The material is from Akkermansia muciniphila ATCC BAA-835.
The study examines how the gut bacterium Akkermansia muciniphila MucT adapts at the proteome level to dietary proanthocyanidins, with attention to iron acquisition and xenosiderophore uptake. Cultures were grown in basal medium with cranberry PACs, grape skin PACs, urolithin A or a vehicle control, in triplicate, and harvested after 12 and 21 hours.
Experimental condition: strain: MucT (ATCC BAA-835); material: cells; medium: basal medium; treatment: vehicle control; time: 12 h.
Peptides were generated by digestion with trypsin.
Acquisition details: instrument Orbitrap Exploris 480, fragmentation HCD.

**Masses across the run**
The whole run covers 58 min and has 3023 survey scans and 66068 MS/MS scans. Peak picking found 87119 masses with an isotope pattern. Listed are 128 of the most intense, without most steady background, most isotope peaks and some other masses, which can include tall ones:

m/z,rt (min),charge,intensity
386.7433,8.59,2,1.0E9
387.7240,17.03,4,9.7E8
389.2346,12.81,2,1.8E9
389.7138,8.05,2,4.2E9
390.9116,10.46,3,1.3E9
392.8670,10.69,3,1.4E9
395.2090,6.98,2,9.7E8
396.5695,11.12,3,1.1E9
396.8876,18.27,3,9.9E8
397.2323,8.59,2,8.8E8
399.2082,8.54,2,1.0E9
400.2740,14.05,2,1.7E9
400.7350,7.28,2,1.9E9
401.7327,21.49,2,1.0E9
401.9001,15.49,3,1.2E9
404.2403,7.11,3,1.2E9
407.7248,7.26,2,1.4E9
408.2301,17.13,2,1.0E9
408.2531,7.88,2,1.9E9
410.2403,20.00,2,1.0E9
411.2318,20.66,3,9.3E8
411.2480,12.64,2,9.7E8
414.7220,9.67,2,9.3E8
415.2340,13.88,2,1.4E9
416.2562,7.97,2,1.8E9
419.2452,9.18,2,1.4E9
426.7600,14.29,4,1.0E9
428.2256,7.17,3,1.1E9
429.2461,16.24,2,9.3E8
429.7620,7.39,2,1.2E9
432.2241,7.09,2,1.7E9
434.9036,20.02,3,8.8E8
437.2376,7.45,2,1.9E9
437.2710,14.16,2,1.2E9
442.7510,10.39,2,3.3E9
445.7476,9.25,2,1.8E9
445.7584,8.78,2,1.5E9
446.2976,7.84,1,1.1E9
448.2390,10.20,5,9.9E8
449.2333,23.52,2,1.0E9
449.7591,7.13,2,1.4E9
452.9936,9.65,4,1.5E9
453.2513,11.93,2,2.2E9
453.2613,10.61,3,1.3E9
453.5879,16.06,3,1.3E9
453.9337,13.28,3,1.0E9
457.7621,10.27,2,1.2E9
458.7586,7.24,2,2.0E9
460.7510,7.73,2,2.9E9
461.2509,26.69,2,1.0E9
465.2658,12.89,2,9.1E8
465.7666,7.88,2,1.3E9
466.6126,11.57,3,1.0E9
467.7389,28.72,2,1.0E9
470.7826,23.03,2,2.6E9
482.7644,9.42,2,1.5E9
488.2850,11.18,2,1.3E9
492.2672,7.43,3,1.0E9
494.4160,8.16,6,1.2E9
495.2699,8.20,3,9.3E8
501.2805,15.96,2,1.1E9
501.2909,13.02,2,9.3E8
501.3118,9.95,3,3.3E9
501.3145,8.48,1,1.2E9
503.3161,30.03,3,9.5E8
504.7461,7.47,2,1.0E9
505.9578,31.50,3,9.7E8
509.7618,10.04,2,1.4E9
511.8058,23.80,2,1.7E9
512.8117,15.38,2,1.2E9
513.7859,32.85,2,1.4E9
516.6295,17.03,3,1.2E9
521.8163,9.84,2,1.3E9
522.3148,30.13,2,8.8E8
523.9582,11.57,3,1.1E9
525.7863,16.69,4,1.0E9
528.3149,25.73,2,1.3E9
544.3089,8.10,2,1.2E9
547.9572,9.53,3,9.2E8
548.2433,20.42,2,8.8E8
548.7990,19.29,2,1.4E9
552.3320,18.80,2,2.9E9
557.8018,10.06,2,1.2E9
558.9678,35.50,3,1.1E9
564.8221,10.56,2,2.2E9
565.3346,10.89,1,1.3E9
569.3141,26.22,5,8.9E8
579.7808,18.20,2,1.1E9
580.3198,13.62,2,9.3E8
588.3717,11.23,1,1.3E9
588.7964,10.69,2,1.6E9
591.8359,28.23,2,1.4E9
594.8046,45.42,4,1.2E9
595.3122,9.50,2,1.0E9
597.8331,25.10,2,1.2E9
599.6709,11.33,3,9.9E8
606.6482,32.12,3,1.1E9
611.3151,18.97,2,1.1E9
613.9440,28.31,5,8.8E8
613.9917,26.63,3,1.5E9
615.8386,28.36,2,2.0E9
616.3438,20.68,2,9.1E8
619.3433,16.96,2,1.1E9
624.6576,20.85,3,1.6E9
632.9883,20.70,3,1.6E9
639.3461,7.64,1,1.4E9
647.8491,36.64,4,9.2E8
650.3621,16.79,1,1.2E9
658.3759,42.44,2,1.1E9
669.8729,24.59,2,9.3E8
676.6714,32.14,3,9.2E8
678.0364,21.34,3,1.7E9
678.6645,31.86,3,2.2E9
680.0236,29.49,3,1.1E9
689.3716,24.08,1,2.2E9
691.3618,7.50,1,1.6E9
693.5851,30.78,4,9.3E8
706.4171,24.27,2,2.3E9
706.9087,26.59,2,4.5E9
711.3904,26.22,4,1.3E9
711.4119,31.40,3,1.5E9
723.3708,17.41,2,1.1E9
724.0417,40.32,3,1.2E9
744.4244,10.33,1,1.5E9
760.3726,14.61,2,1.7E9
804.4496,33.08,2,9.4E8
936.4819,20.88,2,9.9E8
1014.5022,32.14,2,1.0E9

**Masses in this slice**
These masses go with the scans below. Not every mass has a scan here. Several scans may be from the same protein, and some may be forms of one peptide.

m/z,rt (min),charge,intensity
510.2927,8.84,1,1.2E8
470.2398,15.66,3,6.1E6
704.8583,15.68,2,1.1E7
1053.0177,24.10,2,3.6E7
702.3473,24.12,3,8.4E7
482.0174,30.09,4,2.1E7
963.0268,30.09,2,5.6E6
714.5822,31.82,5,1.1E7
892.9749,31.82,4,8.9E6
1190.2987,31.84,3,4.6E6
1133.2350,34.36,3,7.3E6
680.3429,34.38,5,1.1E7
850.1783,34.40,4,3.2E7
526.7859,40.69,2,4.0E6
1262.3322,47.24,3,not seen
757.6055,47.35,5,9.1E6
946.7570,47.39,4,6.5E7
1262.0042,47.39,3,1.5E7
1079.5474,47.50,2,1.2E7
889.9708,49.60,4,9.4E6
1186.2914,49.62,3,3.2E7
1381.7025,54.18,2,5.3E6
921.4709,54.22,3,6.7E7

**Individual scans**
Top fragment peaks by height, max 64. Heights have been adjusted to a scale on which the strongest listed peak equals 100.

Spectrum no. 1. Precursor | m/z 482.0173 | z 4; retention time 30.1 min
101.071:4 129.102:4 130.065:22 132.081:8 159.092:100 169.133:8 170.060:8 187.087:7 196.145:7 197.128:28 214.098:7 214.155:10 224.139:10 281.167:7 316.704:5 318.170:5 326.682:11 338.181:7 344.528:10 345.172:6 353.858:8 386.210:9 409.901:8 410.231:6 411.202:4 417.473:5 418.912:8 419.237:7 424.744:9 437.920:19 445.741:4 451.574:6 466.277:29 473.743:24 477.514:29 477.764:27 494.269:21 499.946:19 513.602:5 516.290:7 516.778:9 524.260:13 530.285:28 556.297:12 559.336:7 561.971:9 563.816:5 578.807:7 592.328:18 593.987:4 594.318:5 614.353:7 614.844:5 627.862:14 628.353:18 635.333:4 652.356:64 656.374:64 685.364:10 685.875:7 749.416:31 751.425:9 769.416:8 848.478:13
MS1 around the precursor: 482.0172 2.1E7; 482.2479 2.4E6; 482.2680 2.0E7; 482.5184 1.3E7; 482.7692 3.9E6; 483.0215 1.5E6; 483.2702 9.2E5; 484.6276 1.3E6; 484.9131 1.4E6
Assignments:
* 466.28 = y3+ +YRK
* 652.36 = y4+ +W
* 326.68 = y4++
* 751.43 = y5+ +V
* 848.48 = y6+ +P
* 424.74 = y6++
* 559.34 = y8++ +RI
* 627.86 = y9++ +H
* 418.91 = y9+++
* 656.37 = y10++ +G
* 437.92 = y10+++
* 749.42 = y11++ +W
* 499.95 = y11+++
* 561.97 = y12+++ +W
* 129.10 = y1-H2O+
* 635.33 = y4-NH3+
* 318.17 = y4-NH3++
* 224.14 = b2-H2O+
* 411.20 = b3-NH3+
* 473.74 = b7-H2O++
* 530.29 = b8-H2O++
* 578.81 = b9-H2O++
* 101.07 = a1+
* 214.16 = a2+
* 477.51 = prec-H2O++++
* 477.76 = prec-NH3++++
* 169.13 = int. PV-CO
* 197.13 = int. PV
* 159.09 = imm. W
Suggested sequence: QLWWGHRIPVWYRK
Probability: 0.99
Lower-ranked matches: n/a

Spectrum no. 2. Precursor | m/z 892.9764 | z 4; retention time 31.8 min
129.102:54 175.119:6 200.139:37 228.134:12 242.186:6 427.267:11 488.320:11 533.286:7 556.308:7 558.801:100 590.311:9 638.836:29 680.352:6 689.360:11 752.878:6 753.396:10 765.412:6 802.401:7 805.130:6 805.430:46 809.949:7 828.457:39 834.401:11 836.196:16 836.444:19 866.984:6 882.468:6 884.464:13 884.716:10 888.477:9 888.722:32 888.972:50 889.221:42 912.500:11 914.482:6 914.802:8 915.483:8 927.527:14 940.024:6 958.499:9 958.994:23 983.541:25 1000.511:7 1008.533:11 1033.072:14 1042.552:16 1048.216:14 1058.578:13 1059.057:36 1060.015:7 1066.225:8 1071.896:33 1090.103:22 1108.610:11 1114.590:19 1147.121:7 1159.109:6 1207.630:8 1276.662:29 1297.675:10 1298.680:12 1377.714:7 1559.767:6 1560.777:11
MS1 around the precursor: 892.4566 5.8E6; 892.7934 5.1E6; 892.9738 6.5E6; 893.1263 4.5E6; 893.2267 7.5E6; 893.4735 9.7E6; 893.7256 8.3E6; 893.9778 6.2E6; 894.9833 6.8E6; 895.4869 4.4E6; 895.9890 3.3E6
Assignments:
* 175.12 = y1+ +R
* 488.32 = y4+ +ILS
* 828.46 = y7+ +PQD
* 927.53 = y8+ +V
* 1042.55 = y9+ +D
* 590.31 = y10++ +H
* 1276.66 = y11+ +P
* 638.84 = y11++
* 1377.71 = y12+ +T
* 689.36 = y12++
* 809.95 = y14++ +LK
* 940.02 = y16++ +FI
* 983.54 = y17++ +S
* 1033.07 = y18++ +V
* 1090.10 = y19++ +N
* 912.50 = y24+++
* 1048.22 = y27+++ +EYD
* 1071.90 = y28+++ +A
* 1114.59 = y29+++ +K
* 836.20 = y29++++
* 228.13 = b2+ +NL
* 427.27 = b4+ +KA
* 556.31 = b5+ +E
* 834.40 = b7+ +YD
* 752.88 = b13++
* 802.40 = b14++ +V
* 1147.12 = b20++
* 914.48 = b24+++
* 680.35 = y12-H2O++
* 200.14 = a2+
* 888.48 = prec-H2O++++
* 888.72 = prec-NH3++++
* 242.19 = int. LK
* 836.44 = y29++++ 13C
* 888.97 = prec-NH3++++ 13C
* 889.22 = prec-NH3++++ 13C2
Suggested sequence: NLKAEYDLSNNKNVSFILKTPHDVPQDILSR
Probability: 0.99
Lower-ranked matches: n/a

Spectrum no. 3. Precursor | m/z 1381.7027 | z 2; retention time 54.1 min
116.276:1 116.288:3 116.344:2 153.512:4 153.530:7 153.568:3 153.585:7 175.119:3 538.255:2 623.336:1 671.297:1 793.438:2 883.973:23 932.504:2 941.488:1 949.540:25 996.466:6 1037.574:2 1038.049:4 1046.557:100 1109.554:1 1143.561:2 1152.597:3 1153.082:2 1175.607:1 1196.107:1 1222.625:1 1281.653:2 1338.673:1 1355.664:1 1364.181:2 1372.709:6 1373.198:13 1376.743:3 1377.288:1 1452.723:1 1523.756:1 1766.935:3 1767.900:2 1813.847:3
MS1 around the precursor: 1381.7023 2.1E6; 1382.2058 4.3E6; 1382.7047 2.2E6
Assignments:
* 175.12 = y1+ +R
* 623.34 = y5+
* 949.54 = y8+ +GLR
* 1766.94 = y16+
* 883.97 = y16++
* 941.49 = y17++ +D
* 1046.56 = y19++ +PL
* 1152.60 = y21++ +PD
* 1196.11 = y22++ +S
* 1281.65 = y24++ +GN
* 671.30 = b7+
* 996.47 = b10+ +PLD
* 1109.55 = b11+ +L
* 1222.63 = b12+ +I
* 1813.85 = b18+
* 932.50 = y8-NH3+
* 1175.61 = y11-NH3+
* 1338.67 = y12-NH3+
* 1452.72 = y13-NH3+
* 1523.76 = y14-NH3+
* 1038.05 = y19-NH3++
* 538.26 = b6-H2O+
* 1372.71 = prec-H2O++
* 1373.20 = prec-NH3++
Suggested sequence: SLGNSPDPLDLIANYGADGLRFGLMR
Probability: 0.90
Lower-ranked matches: n/a

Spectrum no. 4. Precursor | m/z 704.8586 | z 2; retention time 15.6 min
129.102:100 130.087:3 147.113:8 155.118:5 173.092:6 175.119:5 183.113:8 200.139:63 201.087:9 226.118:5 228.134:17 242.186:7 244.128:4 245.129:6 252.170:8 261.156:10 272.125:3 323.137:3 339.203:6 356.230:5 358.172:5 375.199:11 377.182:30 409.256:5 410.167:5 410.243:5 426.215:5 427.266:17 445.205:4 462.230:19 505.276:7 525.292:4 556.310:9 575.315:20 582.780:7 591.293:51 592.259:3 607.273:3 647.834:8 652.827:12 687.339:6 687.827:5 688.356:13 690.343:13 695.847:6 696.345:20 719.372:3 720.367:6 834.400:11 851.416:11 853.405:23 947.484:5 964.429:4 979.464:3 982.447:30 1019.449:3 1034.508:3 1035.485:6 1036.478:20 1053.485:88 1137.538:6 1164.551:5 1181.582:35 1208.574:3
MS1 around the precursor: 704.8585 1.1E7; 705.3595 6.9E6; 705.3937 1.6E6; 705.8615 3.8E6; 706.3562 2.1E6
Compared with scan 2, this peptide measures about 2160.17 Da lighter. Recurring here: scan 2's b2+, b4+, b5+ and b7+.
Assignments:
* 147.11 = y1+ +K
* 261.16 = y2+ +N
* 375.20 = y3+ +N
* 462.23 = y4+ +S
* 575.32 = y5+ +L
* 690.34 = y6+ +D
* 853.41 = y7+ +Y
* 982.45 = y8+ +E
* 1053.49 = y9+ +A
* 1181.58 = y10+ +K
* 591.29 = y10++
* 647.83 = y11++ +L
* 228.13 = b2+ +NL
* 356.23 = b3+ +K
* 427.27 = b4+ +A
* 556.31 = b5+ +E
* 719.37 = b6+ +Y
* 834.40 = b7+ +D
* 947.48 = b8+ +L
* 1034.51 = b9+ +S
* 129.10 = y1-H2O+
* 130.09 = y1-NH3+
* 244.13 = y2-NH3+
* 358.17 = y3-NH3+
* 445.21 = y4-NH3+
* 964.43 = y8-H2O+
* 1164.55 = y10-NH3+
* 582.78 = y10-NH3++
* 339.20 = b3-NH3+
* 409.26 = b4-H2O+
* 410.24 = b4-NH3+
* 200.14 = a2+
* 695.85 = prec-H2O++
* 696.35 = prec-NH3++
* 173.09 = int. AE-CO
* 201.09 = int. AE
* 242.19 = int. LK
Suggested sequence: NLKAEYDLSNNK
Probability: 0.99
Lower-ranked matches: n/a

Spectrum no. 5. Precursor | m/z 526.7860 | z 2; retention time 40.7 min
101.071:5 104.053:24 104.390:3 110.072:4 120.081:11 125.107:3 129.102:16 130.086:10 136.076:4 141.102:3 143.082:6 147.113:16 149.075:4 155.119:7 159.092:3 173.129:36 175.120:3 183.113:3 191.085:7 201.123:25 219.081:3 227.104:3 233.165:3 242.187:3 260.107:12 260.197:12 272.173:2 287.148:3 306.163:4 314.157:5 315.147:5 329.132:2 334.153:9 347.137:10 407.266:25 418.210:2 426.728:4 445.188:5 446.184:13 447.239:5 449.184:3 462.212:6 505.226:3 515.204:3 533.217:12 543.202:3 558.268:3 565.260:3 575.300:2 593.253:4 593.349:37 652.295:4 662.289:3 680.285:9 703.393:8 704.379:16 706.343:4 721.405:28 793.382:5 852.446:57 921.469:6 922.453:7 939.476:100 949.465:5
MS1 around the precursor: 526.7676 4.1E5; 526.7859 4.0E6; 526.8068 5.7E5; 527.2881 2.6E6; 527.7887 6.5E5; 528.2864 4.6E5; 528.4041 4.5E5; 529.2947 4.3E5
Assignments:
* 147.11 = y1+ +K
* 260.20 = y2+ +L
* 407.27 = y3+ +F
* 593.35 = y4+ +W
* 721.41 = y5+ +Q
* 852.45 = y6+ +M
* 426.73 = y6++
* 939.48 = y7+ +S
* 201.12 = b2+ +LS
* 129.10 = y1-H2O+
* 130.09 = y1-NH3+
* 242.19 = y2-H2O+
* 704.38 = y5-NH3+
* 418.21 = y6-NH3++
* 921.47 = y7-H2O+
* 922.45 = y7-NH3+
* 183.11 = b2-H2O+
* 314.16 = b3-H2O+
* 173.13 = a2+
* 191.09 = int. SM-CO
* 219.08 = int. SM
* 260.11 = int. MQ
* 287.15 = int. QW-CO
* 306.16 = int. WF-CO
* 315.15 = int. QW
* 334.15 = int. WF
* 347.14 = int. SMQ
* 446.18 = int. MQW
* 447.24 = int. WFL
* 462.21 = int. QWF
* 533.22 = int. SMQW
* 575.30 = int. QWFL
* 593.25 = int. MQWF
* 101.07 = imm. Q
* 104.05 = imm. M
* 120.08 = imm. F
* 159.09 = imm. W
Suggested sequence: LSMQWFLK
Probability: 0.99
Lower-ranked matches: n/a

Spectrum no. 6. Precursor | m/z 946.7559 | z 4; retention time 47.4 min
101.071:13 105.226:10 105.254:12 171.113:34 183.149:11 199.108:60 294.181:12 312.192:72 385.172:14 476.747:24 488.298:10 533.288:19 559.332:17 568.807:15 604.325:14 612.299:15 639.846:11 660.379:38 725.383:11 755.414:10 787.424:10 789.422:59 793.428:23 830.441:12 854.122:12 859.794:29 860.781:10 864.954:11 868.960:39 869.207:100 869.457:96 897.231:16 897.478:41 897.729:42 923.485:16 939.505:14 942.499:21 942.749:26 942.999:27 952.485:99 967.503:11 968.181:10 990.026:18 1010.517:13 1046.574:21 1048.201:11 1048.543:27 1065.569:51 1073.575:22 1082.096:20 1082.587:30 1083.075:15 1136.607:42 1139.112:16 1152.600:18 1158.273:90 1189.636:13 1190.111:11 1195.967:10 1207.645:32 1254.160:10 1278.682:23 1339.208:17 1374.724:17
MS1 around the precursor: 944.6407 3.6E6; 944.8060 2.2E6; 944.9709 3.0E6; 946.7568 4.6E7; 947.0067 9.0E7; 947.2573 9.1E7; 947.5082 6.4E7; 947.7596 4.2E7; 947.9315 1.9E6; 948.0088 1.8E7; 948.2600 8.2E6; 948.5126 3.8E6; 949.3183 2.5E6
Assignments:
* 488.30 = y4+
* 559.33 = y5+ +A
* 660.38 = y6+ +T
* 789.42 = y7+ +E
* 952.49 = y8+ +Y
* 476.75 = y8++
* 1065.57 = y9+ +L
* 533.29 = y9++
* 1136.61 = y10+ +A
* 568.81 = y10++
* 1207.65 = y11+ +A
* 604.33 = y11++
* 1278.68 = y12+ +A
* 639.85 = y12++
* 1339.21 = y25++
* 1374.72 = y26++ +A
* 1158.27 = y33+++
* 868.96 = y33++++
* 1195.97 = y34+++ +L
* 897.23 = y34++++
* 199.11 = b2+ +TP
* 312.19 = b3+ +L
* 923.49 = b9+
* 939.51 = b18++
* 990.03 = b19++ +T
* 1046.57 = b20++ +L
* 1082.10 = b21++ +A
* 1139.11 = b22++ +N
* 1189.64 = b23++ +T
* 1048.54 = y9-NH3+
* 294.18 = b3-H2O+
* 1073.58 = b21-NH3++
* 171.11 = a2+
* 942.50 = prec-NH3++++
* 385.17 = int. PSAE
* 612.30 = int. PSAENL
* 101.07 = imm. Q
* 869.21 = y33++++ 13C
* 869.46 = y33++++ 13C2
* 897.48 = y34++++ 13C
* 897.73 = y34++++ 13C2
* 942.75 = prec-NH3++++ 13C
* 943.00 = prec-NH3++++ 13C2
Suggested sequence: TPLPSAENLLAGLDESRITLANTQAAALYETANKAR
Probability: 0.99
Lower-ranked matches: n/a

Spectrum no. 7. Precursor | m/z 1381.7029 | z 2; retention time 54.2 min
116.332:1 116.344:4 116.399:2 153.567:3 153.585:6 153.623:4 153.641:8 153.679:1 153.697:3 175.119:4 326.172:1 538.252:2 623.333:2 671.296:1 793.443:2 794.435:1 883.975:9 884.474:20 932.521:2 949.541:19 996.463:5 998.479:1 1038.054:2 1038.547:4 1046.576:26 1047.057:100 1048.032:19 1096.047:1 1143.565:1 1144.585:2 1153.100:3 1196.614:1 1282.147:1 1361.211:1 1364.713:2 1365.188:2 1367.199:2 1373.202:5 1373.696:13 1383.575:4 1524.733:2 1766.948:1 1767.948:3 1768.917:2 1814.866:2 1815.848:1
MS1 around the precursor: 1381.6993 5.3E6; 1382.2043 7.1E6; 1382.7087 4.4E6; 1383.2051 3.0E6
Same precursor as scan 3 and at about the same time. Shared peaks include that scan's b7+, b10+, y1+, y5+, y8+, y16+ and y16++.
Assignments:
* 175.12 = y1+ +R
* 623.33 = y5+
* 949.54 = y8+ +GLR
* 1766.95 = y16+
* 883.98 = y16++
* 671.30 = b7+
* 996.46 = b10+ +PLD
* 932.52 = y8-NH3+
* 326.17 = int. DPL
* 538.25 = int. PDPLD
Suggested sequence: SLGNSPDPLDLIANYGADGLRFGLMR
Probability: 0.60
Lower-ranked matches: something else, probability 0.40

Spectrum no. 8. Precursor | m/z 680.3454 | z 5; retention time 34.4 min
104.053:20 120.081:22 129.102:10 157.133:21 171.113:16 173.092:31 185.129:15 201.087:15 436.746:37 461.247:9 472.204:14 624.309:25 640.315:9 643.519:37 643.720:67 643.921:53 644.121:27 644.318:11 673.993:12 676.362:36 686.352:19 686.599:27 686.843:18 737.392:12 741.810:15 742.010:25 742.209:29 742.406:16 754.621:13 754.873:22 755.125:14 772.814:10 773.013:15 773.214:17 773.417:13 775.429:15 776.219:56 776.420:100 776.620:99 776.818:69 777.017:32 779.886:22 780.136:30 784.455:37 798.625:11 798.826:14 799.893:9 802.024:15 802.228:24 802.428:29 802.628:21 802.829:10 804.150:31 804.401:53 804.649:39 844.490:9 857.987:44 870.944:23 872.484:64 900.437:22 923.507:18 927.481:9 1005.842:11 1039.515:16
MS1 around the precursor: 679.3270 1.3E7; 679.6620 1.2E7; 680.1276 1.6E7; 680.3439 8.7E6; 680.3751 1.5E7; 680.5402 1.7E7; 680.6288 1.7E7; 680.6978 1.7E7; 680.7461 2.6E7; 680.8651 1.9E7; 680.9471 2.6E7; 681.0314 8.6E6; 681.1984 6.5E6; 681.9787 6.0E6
Assignments:
* 461.25 = y4+
* 624.31 = y5+ +Y
* 737.39 = y6+ +L
* 870.94 = y15++
* 927.48 = y16++ +I
* 1005.84 = y26+++
* 1039.52 = y27+++ +T
* 643.52 = y28^5 +P
* 185.13 = b2+ +IA
* 157.13 = a2+
* 120.08 = imm. F
* 643.72 = y28^5 13C
* 643.92 = y28^5 13C2
* 644.12 = y28^5 13C3
Suggested sequence: IAPTGTDVRFDENQISEGRNFANKLYNATR
Probability: 0.90
Lower-ranked matches: n/a

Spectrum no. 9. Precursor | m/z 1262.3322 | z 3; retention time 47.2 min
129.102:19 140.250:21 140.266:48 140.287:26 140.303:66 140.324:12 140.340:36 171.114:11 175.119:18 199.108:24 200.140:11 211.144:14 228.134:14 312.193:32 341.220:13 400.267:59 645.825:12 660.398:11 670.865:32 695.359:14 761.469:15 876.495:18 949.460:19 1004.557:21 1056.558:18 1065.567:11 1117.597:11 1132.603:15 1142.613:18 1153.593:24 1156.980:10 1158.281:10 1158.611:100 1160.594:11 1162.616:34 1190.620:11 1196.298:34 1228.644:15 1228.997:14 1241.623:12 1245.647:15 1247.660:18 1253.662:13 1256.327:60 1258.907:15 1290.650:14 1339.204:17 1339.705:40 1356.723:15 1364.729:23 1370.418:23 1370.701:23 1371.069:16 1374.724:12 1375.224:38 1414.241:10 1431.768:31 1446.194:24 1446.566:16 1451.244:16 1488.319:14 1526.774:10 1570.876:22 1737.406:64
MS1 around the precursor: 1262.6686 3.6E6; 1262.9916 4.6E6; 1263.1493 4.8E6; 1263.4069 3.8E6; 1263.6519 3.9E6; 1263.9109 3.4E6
Assignments:
* 175.12 = y1+ +R
* 1065.57 = y9+
* 1132.60 = y21++
* 1339.71 = y25++
* 1375.22 = y26++ +A
* 1431.77 = y27++ +L
* 1488.32 = y28++ +L
* 1737.41 = y33++
* 1158.61 = y33+++
* 1196.30 = y34+++ +L
* 1228.64 = y35+++ +P
* 199.11 = b2+ +TP
* 312.19 = b3+ +L
* 1190.62 = y11-NH3+
* 695.36 = y13-NH3++
* 1374.72 = b14-H2O+
* 1245.65 = b24-NH3++
* 171.11 = a2+
* 1256.33 = prec-H2O+++
* 341.22 = int. NLL
Suggested sequence: TPLPSAENLLAGLDESRITLAN(deam)TQAAALYETANKAR
Probability: 0.45
Lower-ranked matches: TPLPSAENLLAGLDESRITLANTQ(deam)AAALYETANKAR, probability 0.30; something else, probability 0.25

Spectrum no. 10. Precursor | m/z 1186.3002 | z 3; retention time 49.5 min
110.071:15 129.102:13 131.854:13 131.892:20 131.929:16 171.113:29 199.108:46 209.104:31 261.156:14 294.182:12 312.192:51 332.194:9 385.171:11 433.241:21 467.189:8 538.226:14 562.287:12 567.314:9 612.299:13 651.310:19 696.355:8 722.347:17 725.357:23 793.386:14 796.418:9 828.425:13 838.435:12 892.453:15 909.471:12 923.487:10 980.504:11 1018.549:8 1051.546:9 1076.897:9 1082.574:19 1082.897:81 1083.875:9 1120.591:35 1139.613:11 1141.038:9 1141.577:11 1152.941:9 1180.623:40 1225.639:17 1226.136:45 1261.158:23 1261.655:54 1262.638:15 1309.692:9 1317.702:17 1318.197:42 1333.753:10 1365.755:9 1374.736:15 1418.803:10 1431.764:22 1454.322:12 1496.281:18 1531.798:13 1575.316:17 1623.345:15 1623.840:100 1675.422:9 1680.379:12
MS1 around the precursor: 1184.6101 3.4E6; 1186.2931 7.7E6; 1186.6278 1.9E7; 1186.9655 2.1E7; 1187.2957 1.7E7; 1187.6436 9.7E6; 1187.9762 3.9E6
Relative to scan 6, this peptide measures about 227.12 Da lighter. Recurring here: that scan's b2+, b3+ and b9+. Moved by the same mass, divided by the ion's charge: that scan's y8+ to 725.36 (y6+ here), y9+ to 838.44 (y7+ here), y10+ to 909.47 (y8+ here), y12+ to 1051.55 (y10+ here), y25++ to 1225.64 (y23++ here).
Assignments:
* 261.16 = y2+ +NK
* 332.19 = y3+ +A
* 433.24 = y4+ +T
* 562.29 = y5+ +E
* 725.36 = y6+ +Y
* 838.44 = y7+ +L
* 909.47 = y8+ +A
* 980.50 = y9+ +A
* 1051.55 = y10+ +A
* 1018.55 = y19++
* 1225.64 = y23++
* 1261.16 = y24++ +A
* 1317.70 = y25++ +L
* 1623.35 = y31++
* 199.11 = b2+ +TP
* 312.19 = b3+ +L
* 567.31 = b6+ +PSA
* 696.36 = b7+ +E
* 923.49 = b9+ +NL
* 129.10 = y1-H2O+
* 892.45 = y8-NH3+
* 1262.64 = y12-H2O+
* 294.18 = b3-H2O+
* 793.39 = b8-NH3+
* 1374.74 = b14-H2O+
* 171.11 = a2+
* 1180.62 = prec-NH3+++
* 385.17 = int. PSAE
* 612.30 = int. PSAENL
* 1226.14 = y23++ 13C
* 1261.66 = y24++ 13C
* 1318.20 = y25++ 13C
Suggested sequence: TPLPSAENLLAGLDESRITLANTQAAALYETANK
Probability: 0.90
Lower-ranked matches: n/a
Likely co-fragmented peptide: HAEEALAAVLESIKEGVKESGKVQIIGFGTFATK (3+), giving b2+ 209.10, b4+ 467.19, b5+ 538.23, b6+ 651.31, b7+ 722.35, y8+ 828.43

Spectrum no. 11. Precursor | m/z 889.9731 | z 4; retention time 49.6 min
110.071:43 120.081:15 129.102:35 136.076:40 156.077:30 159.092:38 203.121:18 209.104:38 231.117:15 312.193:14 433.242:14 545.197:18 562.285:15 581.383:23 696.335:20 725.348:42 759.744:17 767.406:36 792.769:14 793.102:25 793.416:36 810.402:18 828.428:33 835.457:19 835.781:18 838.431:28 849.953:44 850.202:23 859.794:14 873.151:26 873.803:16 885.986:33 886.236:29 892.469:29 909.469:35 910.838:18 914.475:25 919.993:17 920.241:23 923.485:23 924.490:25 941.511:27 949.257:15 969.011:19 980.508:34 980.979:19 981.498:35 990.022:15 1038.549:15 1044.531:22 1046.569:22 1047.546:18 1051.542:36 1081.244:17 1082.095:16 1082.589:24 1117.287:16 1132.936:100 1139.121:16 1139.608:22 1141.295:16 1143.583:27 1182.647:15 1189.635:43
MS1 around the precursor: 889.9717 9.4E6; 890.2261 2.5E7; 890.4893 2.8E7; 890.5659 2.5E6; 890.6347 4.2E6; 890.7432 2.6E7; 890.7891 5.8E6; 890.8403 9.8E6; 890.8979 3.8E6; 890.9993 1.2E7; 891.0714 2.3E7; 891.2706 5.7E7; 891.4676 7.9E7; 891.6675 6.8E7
Same neutral mass as scan 10, in a different charge state and at about the same time. Shared peaks include scan 10's b9+, y4+, y5+, y6+, y7+, y8+, y9+ and y10+.
Assignments:
* 433.24 = y4+
* 562.29 = y5+ +E
* 725.35 = y6+ +Y
* 838.43 = y7+ +L
* 909.47 = y8+ +A
* 980.51 = y9+ +A
* 1051.54 = y10+ +A
* 312.19 = b3+ +TPL
* 810.40 = b8+
* 923.49 = b9+ +L
* 990.02 = b19++
* 1046.57 = b20++ +L
* 1082.10 = b21++ +A
* 1139.12 = b22++ +N
* 1189.64 = b23++ +T
* 129.10 = y1-H2O+
* 136.08 = imm. Y
* 924.49 = b9+ 13C
* 1082.59 = b21++ 13C
Suggested sequence: TPLPSAENLLAGLDESRITLANTQAAALYETANK
Probability: 0.90
Lower-ranked matches: n/a

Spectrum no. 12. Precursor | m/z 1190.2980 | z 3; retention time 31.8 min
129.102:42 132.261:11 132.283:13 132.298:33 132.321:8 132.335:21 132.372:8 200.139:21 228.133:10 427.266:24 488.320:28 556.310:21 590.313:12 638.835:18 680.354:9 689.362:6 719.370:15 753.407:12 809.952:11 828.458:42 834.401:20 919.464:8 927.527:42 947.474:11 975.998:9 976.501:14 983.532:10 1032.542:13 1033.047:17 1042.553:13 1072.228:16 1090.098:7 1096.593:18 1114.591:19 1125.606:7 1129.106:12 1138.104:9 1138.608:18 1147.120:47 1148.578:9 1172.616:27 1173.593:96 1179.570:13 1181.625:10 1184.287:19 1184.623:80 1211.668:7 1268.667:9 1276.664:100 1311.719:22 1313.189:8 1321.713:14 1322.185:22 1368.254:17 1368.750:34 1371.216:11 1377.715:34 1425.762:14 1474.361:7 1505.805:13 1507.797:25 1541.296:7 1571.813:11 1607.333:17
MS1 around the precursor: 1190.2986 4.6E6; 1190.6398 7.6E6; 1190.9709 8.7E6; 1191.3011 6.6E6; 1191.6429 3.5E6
The same neutral mass as scan 2, in a different charge state and at about the same time. Recurring here: that scan's y11+, y11++, y12+, y12++, y14++, y17++, y19++ and y29+++.
Assignments:
* 488.32 = y4+
* 828.46 = y7+ +PQD
* 927.53 = y8+ +V
* 1042.55 = y9+ +D
* 590.31 = y10++ +H
* 1276.66 = y11+ +P
* 638.84 = y11++
* 1377.72 = y12+ +T
* 689.36 = y12++
* 1505.81 = y13+ +K
* 753.41 = y13++
* 809.95 = y14++ +L
* 983.53 = y17++ +SFI
* 1090.10 = y19++ +NV
* 1311.72 = y23++
* 1368.25 = y24++ +L
* 1425.76 = y25++ +D
* 1571.81 = y27++ +EY
* 1607.33 = y28++ +A
* 1114.59 = y29+++ +K
* 228.13 = b2+ +NL
* 427.27 = b4+ +KA
* 556.31 = b5+ +E
* 719.37 = b6+ +Y
* 834.40 = b7+ +D
* 947.47 = b8+ +L
* 919.46 = b16++
* 976.00 = b17++ +I
* 1032.54 = b18++ +L
* 1096.59 = b19++ +K
* 1147.12 = b20++ +T
* 1371.22 = b24++
* 1541.30 = b27++ +PQD
* 680.35 = y12-H2O++
* 1138.10 = b20-H2O++
* 1138.61 = b20-NH3++
* 200.14 = a2+
* 1184.29 = prec-H2O+++
* 1184.62 = prec-NH3+++
* 976.50 = b17++ 13C
* 1033.05 = b18++ 13C
* 1368.75 = y24++ 13C
Suggested sequence: NLKAEYDLSNNKNVSFILKTPHDVPQDILSR
Probability: 0.99
Lower-ranked matches: n/a

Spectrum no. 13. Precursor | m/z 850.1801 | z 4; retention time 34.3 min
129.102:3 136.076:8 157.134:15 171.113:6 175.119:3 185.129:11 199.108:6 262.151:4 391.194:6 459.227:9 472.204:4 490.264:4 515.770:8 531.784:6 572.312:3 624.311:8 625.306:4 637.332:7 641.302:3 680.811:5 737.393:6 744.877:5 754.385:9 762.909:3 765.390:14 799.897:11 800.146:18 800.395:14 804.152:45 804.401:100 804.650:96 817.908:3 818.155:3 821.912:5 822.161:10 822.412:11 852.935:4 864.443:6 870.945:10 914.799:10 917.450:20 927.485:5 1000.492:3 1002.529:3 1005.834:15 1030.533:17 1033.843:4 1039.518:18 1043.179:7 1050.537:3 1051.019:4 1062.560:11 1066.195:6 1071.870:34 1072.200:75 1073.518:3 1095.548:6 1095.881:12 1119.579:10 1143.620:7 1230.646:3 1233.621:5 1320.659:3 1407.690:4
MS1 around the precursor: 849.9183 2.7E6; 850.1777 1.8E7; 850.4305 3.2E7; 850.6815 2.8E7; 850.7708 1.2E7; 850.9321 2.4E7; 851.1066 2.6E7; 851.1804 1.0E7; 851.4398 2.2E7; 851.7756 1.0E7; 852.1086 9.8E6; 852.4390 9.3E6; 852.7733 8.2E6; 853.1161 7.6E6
Same neutral mass as scan 8, at another charge and at about the same time. The peaks in common include that scan's b2+, y5+, y6+, y15++, y16++, y26+++ and y27+++.
Assignments:
* 175.12 = y1+ +R
* 624.31 = y5+
* 737.39 = y6+ +L
* 490.26 = y8++ +NK
* 762.91 = y13++
* 870.95 = y15++ +SE
* 927.49 = y16++ +I
* 914.80 = y23+++
* 1005.83 = y26+++ +GTD
* 1039.52 = y27+++ +T
* 1071.87 = y28+++ +P
* 804.15 = y28++++
* 1095.55 = y29+++ +A
* 821.91 = y29++++
* 185.13 = b2+ +IA
* 754.39 = y13-NH3++
* 157.13 = a2+
* 472.20 = int. PTGTD
* 136.08 = imm. Y
* 804.40 = y28++++ 13C
* 804.65 = y28++++ 13C2
* 822.16 = y29++++ 13C
* 822.41 = y29++++ 13C2
* 1072.20 = y28+++ 13C
* 1095.88 = y29+++ 13C
Suggested sequence: IAPTGTDVRFDENQISEGRNFANKLYNATR
Probability: 0.90
Lower-ranked matches: n/a
Likely co-fragmented peptide: NGRPTDIYILSSNGPTVQFVESR (3+), giving y2+ 262.15, y3+ 391.19, y5+ 637.33, b6+ 641.30, y6+ 765.39, b8+ 917.45, b9+ 1030.53, y9+ 1062.56, y10+ 1119.58, b10+ 1143.62, b11+ 1230.65, y11+ 1233.62, y12+ 1320.66, y13+ 1407.69

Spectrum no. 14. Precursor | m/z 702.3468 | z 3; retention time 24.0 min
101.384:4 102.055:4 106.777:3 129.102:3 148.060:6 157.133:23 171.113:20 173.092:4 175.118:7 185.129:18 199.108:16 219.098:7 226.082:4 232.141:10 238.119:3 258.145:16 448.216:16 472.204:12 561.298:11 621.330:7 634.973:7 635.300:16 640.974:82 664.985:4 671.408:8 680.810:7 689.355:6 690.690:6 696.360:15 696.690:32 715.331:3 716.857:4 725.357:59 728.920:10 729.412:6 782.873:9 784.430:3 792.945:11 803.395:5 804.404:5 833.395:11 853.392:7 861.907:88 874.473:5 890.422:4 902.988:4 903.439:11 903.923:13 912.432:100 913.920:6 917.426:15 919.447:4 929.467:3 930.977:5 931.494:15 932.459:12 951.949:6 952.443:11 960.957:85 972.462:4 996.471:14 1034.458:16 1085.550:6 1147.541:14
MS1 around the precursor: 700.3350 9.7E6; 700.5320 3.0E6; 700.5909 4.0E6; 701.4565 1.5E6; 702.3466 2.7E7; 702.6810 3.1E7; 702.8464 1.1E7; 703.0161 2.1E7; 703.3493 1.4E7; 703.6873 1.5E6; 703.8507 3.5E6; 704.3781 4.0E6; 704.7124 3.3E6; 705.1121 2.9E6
Relative to scan 13, the neutral mass is about 1292.67 Da lighter. The peaks in common include that scan's b2+ and y1+. Moved by the same mass, divided by the ion's charge: scan 13's y28+++ to 640.97 (y17+++ here).
Assignments:
* 175.12 = y1+ +R
* 232.14 = y2+ +G
* 448.22 = y4+ +SE
* 561.30 = y5+ +I
* 689.36 = y6+ +Q
* 803.40 = y7+ +N
* 725.36 = y12++
* 782.87 = y13++ +D
* 833.40 = y14++ +T
* 861.91 = y15++ +G
* 912.43 = y16++ +T
* 960.96 = y17++ +P
* 640.97 = y17+++
* 996.47 = y18++ +A
* 185.13 = b2+ +IA
* 853.39 = y15-NH3++
* 903.92 = y16-NH3++
* 951.95 = y17-H2O++
* 952.44 = y17-NH3++
* 157.13 = a2+
* 171.11 = int. PT-CO
* 199.11 = int. PT
* 472.20 = int. PTGTD
* 102.06 = imm. E
Suggested sequence: IAPTGTDVRFDENQISEGR
Probability: 0.99
Lower-ranked matches: n/a

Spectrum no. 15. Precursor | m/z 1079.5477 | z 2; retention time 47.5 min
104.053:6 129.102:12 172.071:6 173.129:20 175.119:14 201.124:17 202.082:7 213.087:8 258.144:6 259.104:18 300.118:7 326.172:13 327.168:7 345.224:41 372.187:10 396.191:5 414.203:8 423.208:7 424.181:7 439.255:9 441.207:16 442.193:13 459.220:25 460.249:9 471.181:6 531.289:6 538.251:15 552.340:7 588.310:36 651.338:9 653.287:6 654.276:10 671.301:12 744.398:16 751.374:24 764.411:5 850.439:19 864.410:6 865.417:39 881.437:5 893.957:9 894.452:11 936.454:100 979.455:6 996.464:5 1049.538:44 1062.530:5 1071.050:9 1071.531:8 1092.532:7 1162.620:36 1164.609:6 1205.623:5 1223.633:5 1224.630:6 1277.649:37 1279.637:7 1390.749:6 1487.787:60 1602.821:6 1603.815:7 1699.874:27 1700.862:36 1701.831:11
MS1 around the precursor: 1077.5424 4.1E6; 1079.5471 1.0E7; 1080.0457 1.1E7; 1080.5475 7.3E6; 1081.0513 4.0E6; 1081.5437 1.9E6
Against scan 3, the neutral mass is about 604.31 Da lighter. The peaks in common include that scan's b7+, b10+ and y1+. Moved by the same mass, divided by the ion's charge: scan 3's y8+ to 345.22 (y3+ here), y16+ to 1162.62 (y11+ here), y19++ to 744.40 (y14++ here), y21++ to 850.44 (y16++ here), y22++ to 893.96 (y17++ here).
Assignments:
* 175.12 = y1+ +R
* 345.22 = y3+ +GL
* 460.25 = y4+ +D
* 531.29 = y5+ +A
* 588.31 = y6+ +G
* 751.37 = y7+ +Y
* 865.42 = y8+ +N
* 936.45 = y9+ +A
* 1049.54 = y10+ +I
* 1162.62 = y11+ +L
* 1277.65 = y12+ +D
* 1487.79 = y14+ +PL
* 744.40 = y14++
* 1602.82 = y15+ +D
* 1699.87 = y16+ +P
* 850.44 = y16++
* 893.96 = y17++ +S
* 201.12 = b2+ +SL
* 258.14 = b3+ +G
* 372.19 = b4+ +N
* 459.22 = b5+ +S
* 671.30 = b7+ +PD
* 881.44 = b9+ +PL
* 996.46 = b10+ +D
* 441.21 = b5-H2O+
* 442.19 = b5-NH3+
* 653.29 = b7-H2O+
* 654.28 = b7-NH3+
* 864.41 = b9-NH3+
* 173.13 = a2+
* 172.07 = int. GN
* 202.08 = int. NS
* 213.09 = int. PD
* 259.10 = int. GNS
* 300.12 = int. SPD
* 326.17 = int. DPL
* 439.26 = int. PLDL
* 538.25 = int. PDPLD
* 552.34 = int. PLDLI
* 651.34 = int. PDPLDL
* 894.45 = y17++ 13C
* 1603.82 = y15+ 13C
Suggested sequence: SLGNSPDPLDLIANYGADGLR
Probability: 0.99
Lower-ranked matches: n/a

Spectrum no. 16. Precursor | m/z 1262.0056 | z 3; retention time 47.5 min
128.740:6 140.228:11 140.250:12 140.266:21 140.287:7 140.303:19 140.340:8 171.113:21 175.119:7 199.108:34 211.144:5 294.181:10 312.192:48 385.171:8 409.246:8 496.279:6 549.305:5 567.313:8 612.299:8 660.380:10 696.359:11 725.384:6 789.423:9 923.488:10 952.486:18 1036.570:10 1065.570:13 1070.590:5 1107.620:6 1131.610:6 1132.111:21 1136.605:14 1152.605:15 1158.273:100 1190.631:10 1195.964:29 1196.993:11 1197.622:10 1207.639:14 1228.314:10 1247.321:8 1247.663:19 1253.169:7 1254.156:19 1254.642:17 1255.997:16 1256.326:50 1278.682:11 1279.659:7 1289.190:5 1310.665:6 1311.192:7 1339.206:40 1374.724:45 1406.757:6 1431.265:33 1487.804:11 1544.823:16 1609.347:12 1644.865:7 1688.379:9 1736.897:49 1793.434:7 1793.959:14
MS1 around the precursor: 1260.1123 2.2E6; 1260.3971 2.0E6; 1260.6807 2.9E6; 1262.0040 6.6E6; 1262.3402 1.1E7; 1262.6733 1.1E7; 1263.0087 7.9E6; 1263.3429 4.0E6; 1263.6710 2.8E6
Same neutral mass as scan 6, in a different charge state and at about the same time. Shared peaks include that scan's y9+, y10+, y11+, y12+, y25++, y26++, y33+++ and y34+++.
Assignments:
* 175.12 = y1+ +R
* 660.38 = y6+
* 789.42 = y7+ +E
* 952.49 = y8+ +Y
* 1065.57 = y9+ +L
* 1136.61 = y10+ +A
* 1207.64 = y11+ +A
* 1278.68 = y12+ +A
* 1406.76 = y13+ +Q
* 1132.11 = y21++
* 1254.16 = y23++ +DE
* 1339.21 = y25++ +GL
* 1374.72 = y26++ +A
* 1431.27 = y27++ +L
* 1487.80 = y28++ +L
* 1544.82 = y29++ +N
* 1609.35 = y30++ +E
* 1644.87 = y31++ +A
* 1688.38 = y32++ +S
* 1736.90 = y33++ +P
* 1158.27 = y33+++
* 1793.43 = y34++ +L
* 1195.96 = y34+++
* 1228.31 = y35+++ +P
* 199.11 = b2+ +TP
* 312.19 = b3+ +L
* 409.25 = b4+ +P
* 496.28 = b5+ +S
* 567.31 = b6+ +A
* 696.36 = b7+ +E
* 923.49 = b9+ +NL
* 1036.57 = b10+ +L
* 1289.19 = b25++
* 1190.63 = y11-NH3+
* 294.18 = b3-H2O+
* 549.31 = b6-H2O+
* 171.11 = a2+
* 1256.00 = prec-H2O+++
* 1256.33 = prec-NH3+++
* 211.14 = int. PL
* 385.17 = int. PSAE
* 612.30 = int. PSAENL
Suggested sequence: TPLPSAENLLAGLDESRITLANTQAAALYETANKAR
Probability: 0.99
Lower-ranked matches: n/a

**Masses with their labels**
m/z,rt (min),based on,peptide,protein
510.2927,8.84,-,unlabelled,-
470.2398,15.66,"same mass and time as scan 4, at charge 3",NLKAEYDLSNNK,valS
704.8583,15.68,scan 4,NLKAEYDLSNNK,valS
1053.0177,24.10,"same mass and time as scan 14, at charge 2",IAPTGTDVRFDENQISEGR,valS
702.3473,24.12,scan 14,IAPTGTDVRFDENQISEGR,valS
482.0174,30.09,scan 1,QLWWGHRIPVWYRK,valS
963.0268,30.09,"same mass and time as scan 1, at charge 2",QLWWGHRIPVWYRK,valS
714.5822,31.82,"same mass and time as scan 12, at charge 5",NLKAEYDLSNNKNVSFILKTPHDVPQDILSR,valS
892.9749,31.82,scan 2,NLKAEYDLSNNKNVSFILKTPHDVPQDILSR,valS
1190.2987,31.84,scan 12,NLKAEYDLSNNKNVSFILKTPHDVPQDILSR,valS
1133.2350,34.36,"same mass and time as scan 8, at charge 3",IAPTGTDVRFDENQISEGRNFANKLYNATR,valS
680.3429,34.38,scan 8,IAPTGTDVRFDENQISEGRNFANKLYNATR,valS
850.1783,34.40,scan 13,IAPTGTDVRFDENQISEGRNFANKLYNATR,valS
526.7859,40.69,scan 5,LSMQWFLK,valS
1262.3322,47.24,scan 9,TPLPSAENLLAGLDESRITLAN(deam)TQAAALYETANKAR (only a guess),"valS, if the peptide is right"
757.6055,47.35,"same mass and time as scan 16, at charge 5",TPLPSAENLLAGLDESRITLANTQAAALYETANKAR,valS
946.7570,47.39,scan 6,TPLPSAENLLAGLDESRITLANTQAAALYETANKAR,valS
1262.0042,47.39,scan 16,TPLPSAENLLAGLDESRITLANTQAAALYETANKAR,valS
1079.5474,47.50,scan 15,SLGNSPDPLDLIANYGADGLR,valS
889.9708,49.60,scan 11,TPLPSAENLLAGLDESRITLANTQAAALYETANK,valS
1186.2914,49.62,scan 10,TPLPSAENLLAGLDESRITLANTQAAALYETANK,valS
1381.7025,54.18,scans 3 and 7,SLGNSPDPLDLIANYGADGLRFGLMR,valS
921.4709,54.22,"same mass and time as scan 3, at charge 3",SLGNSPDPLDLIANYGADGLRFGLMR,valS

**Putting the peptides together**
- Scans 1, 2, 3, 4, 5, 6, 8, 10, 11, 12, 13, 14, 15 and 16: 10 peptides of Valine--tRNA ligase (valS, B2UMS7). These scans cover residues 358-365, 407-420, 537-592 and 718-784 of its 890 residues. Scans 7 and 9 may belong here too.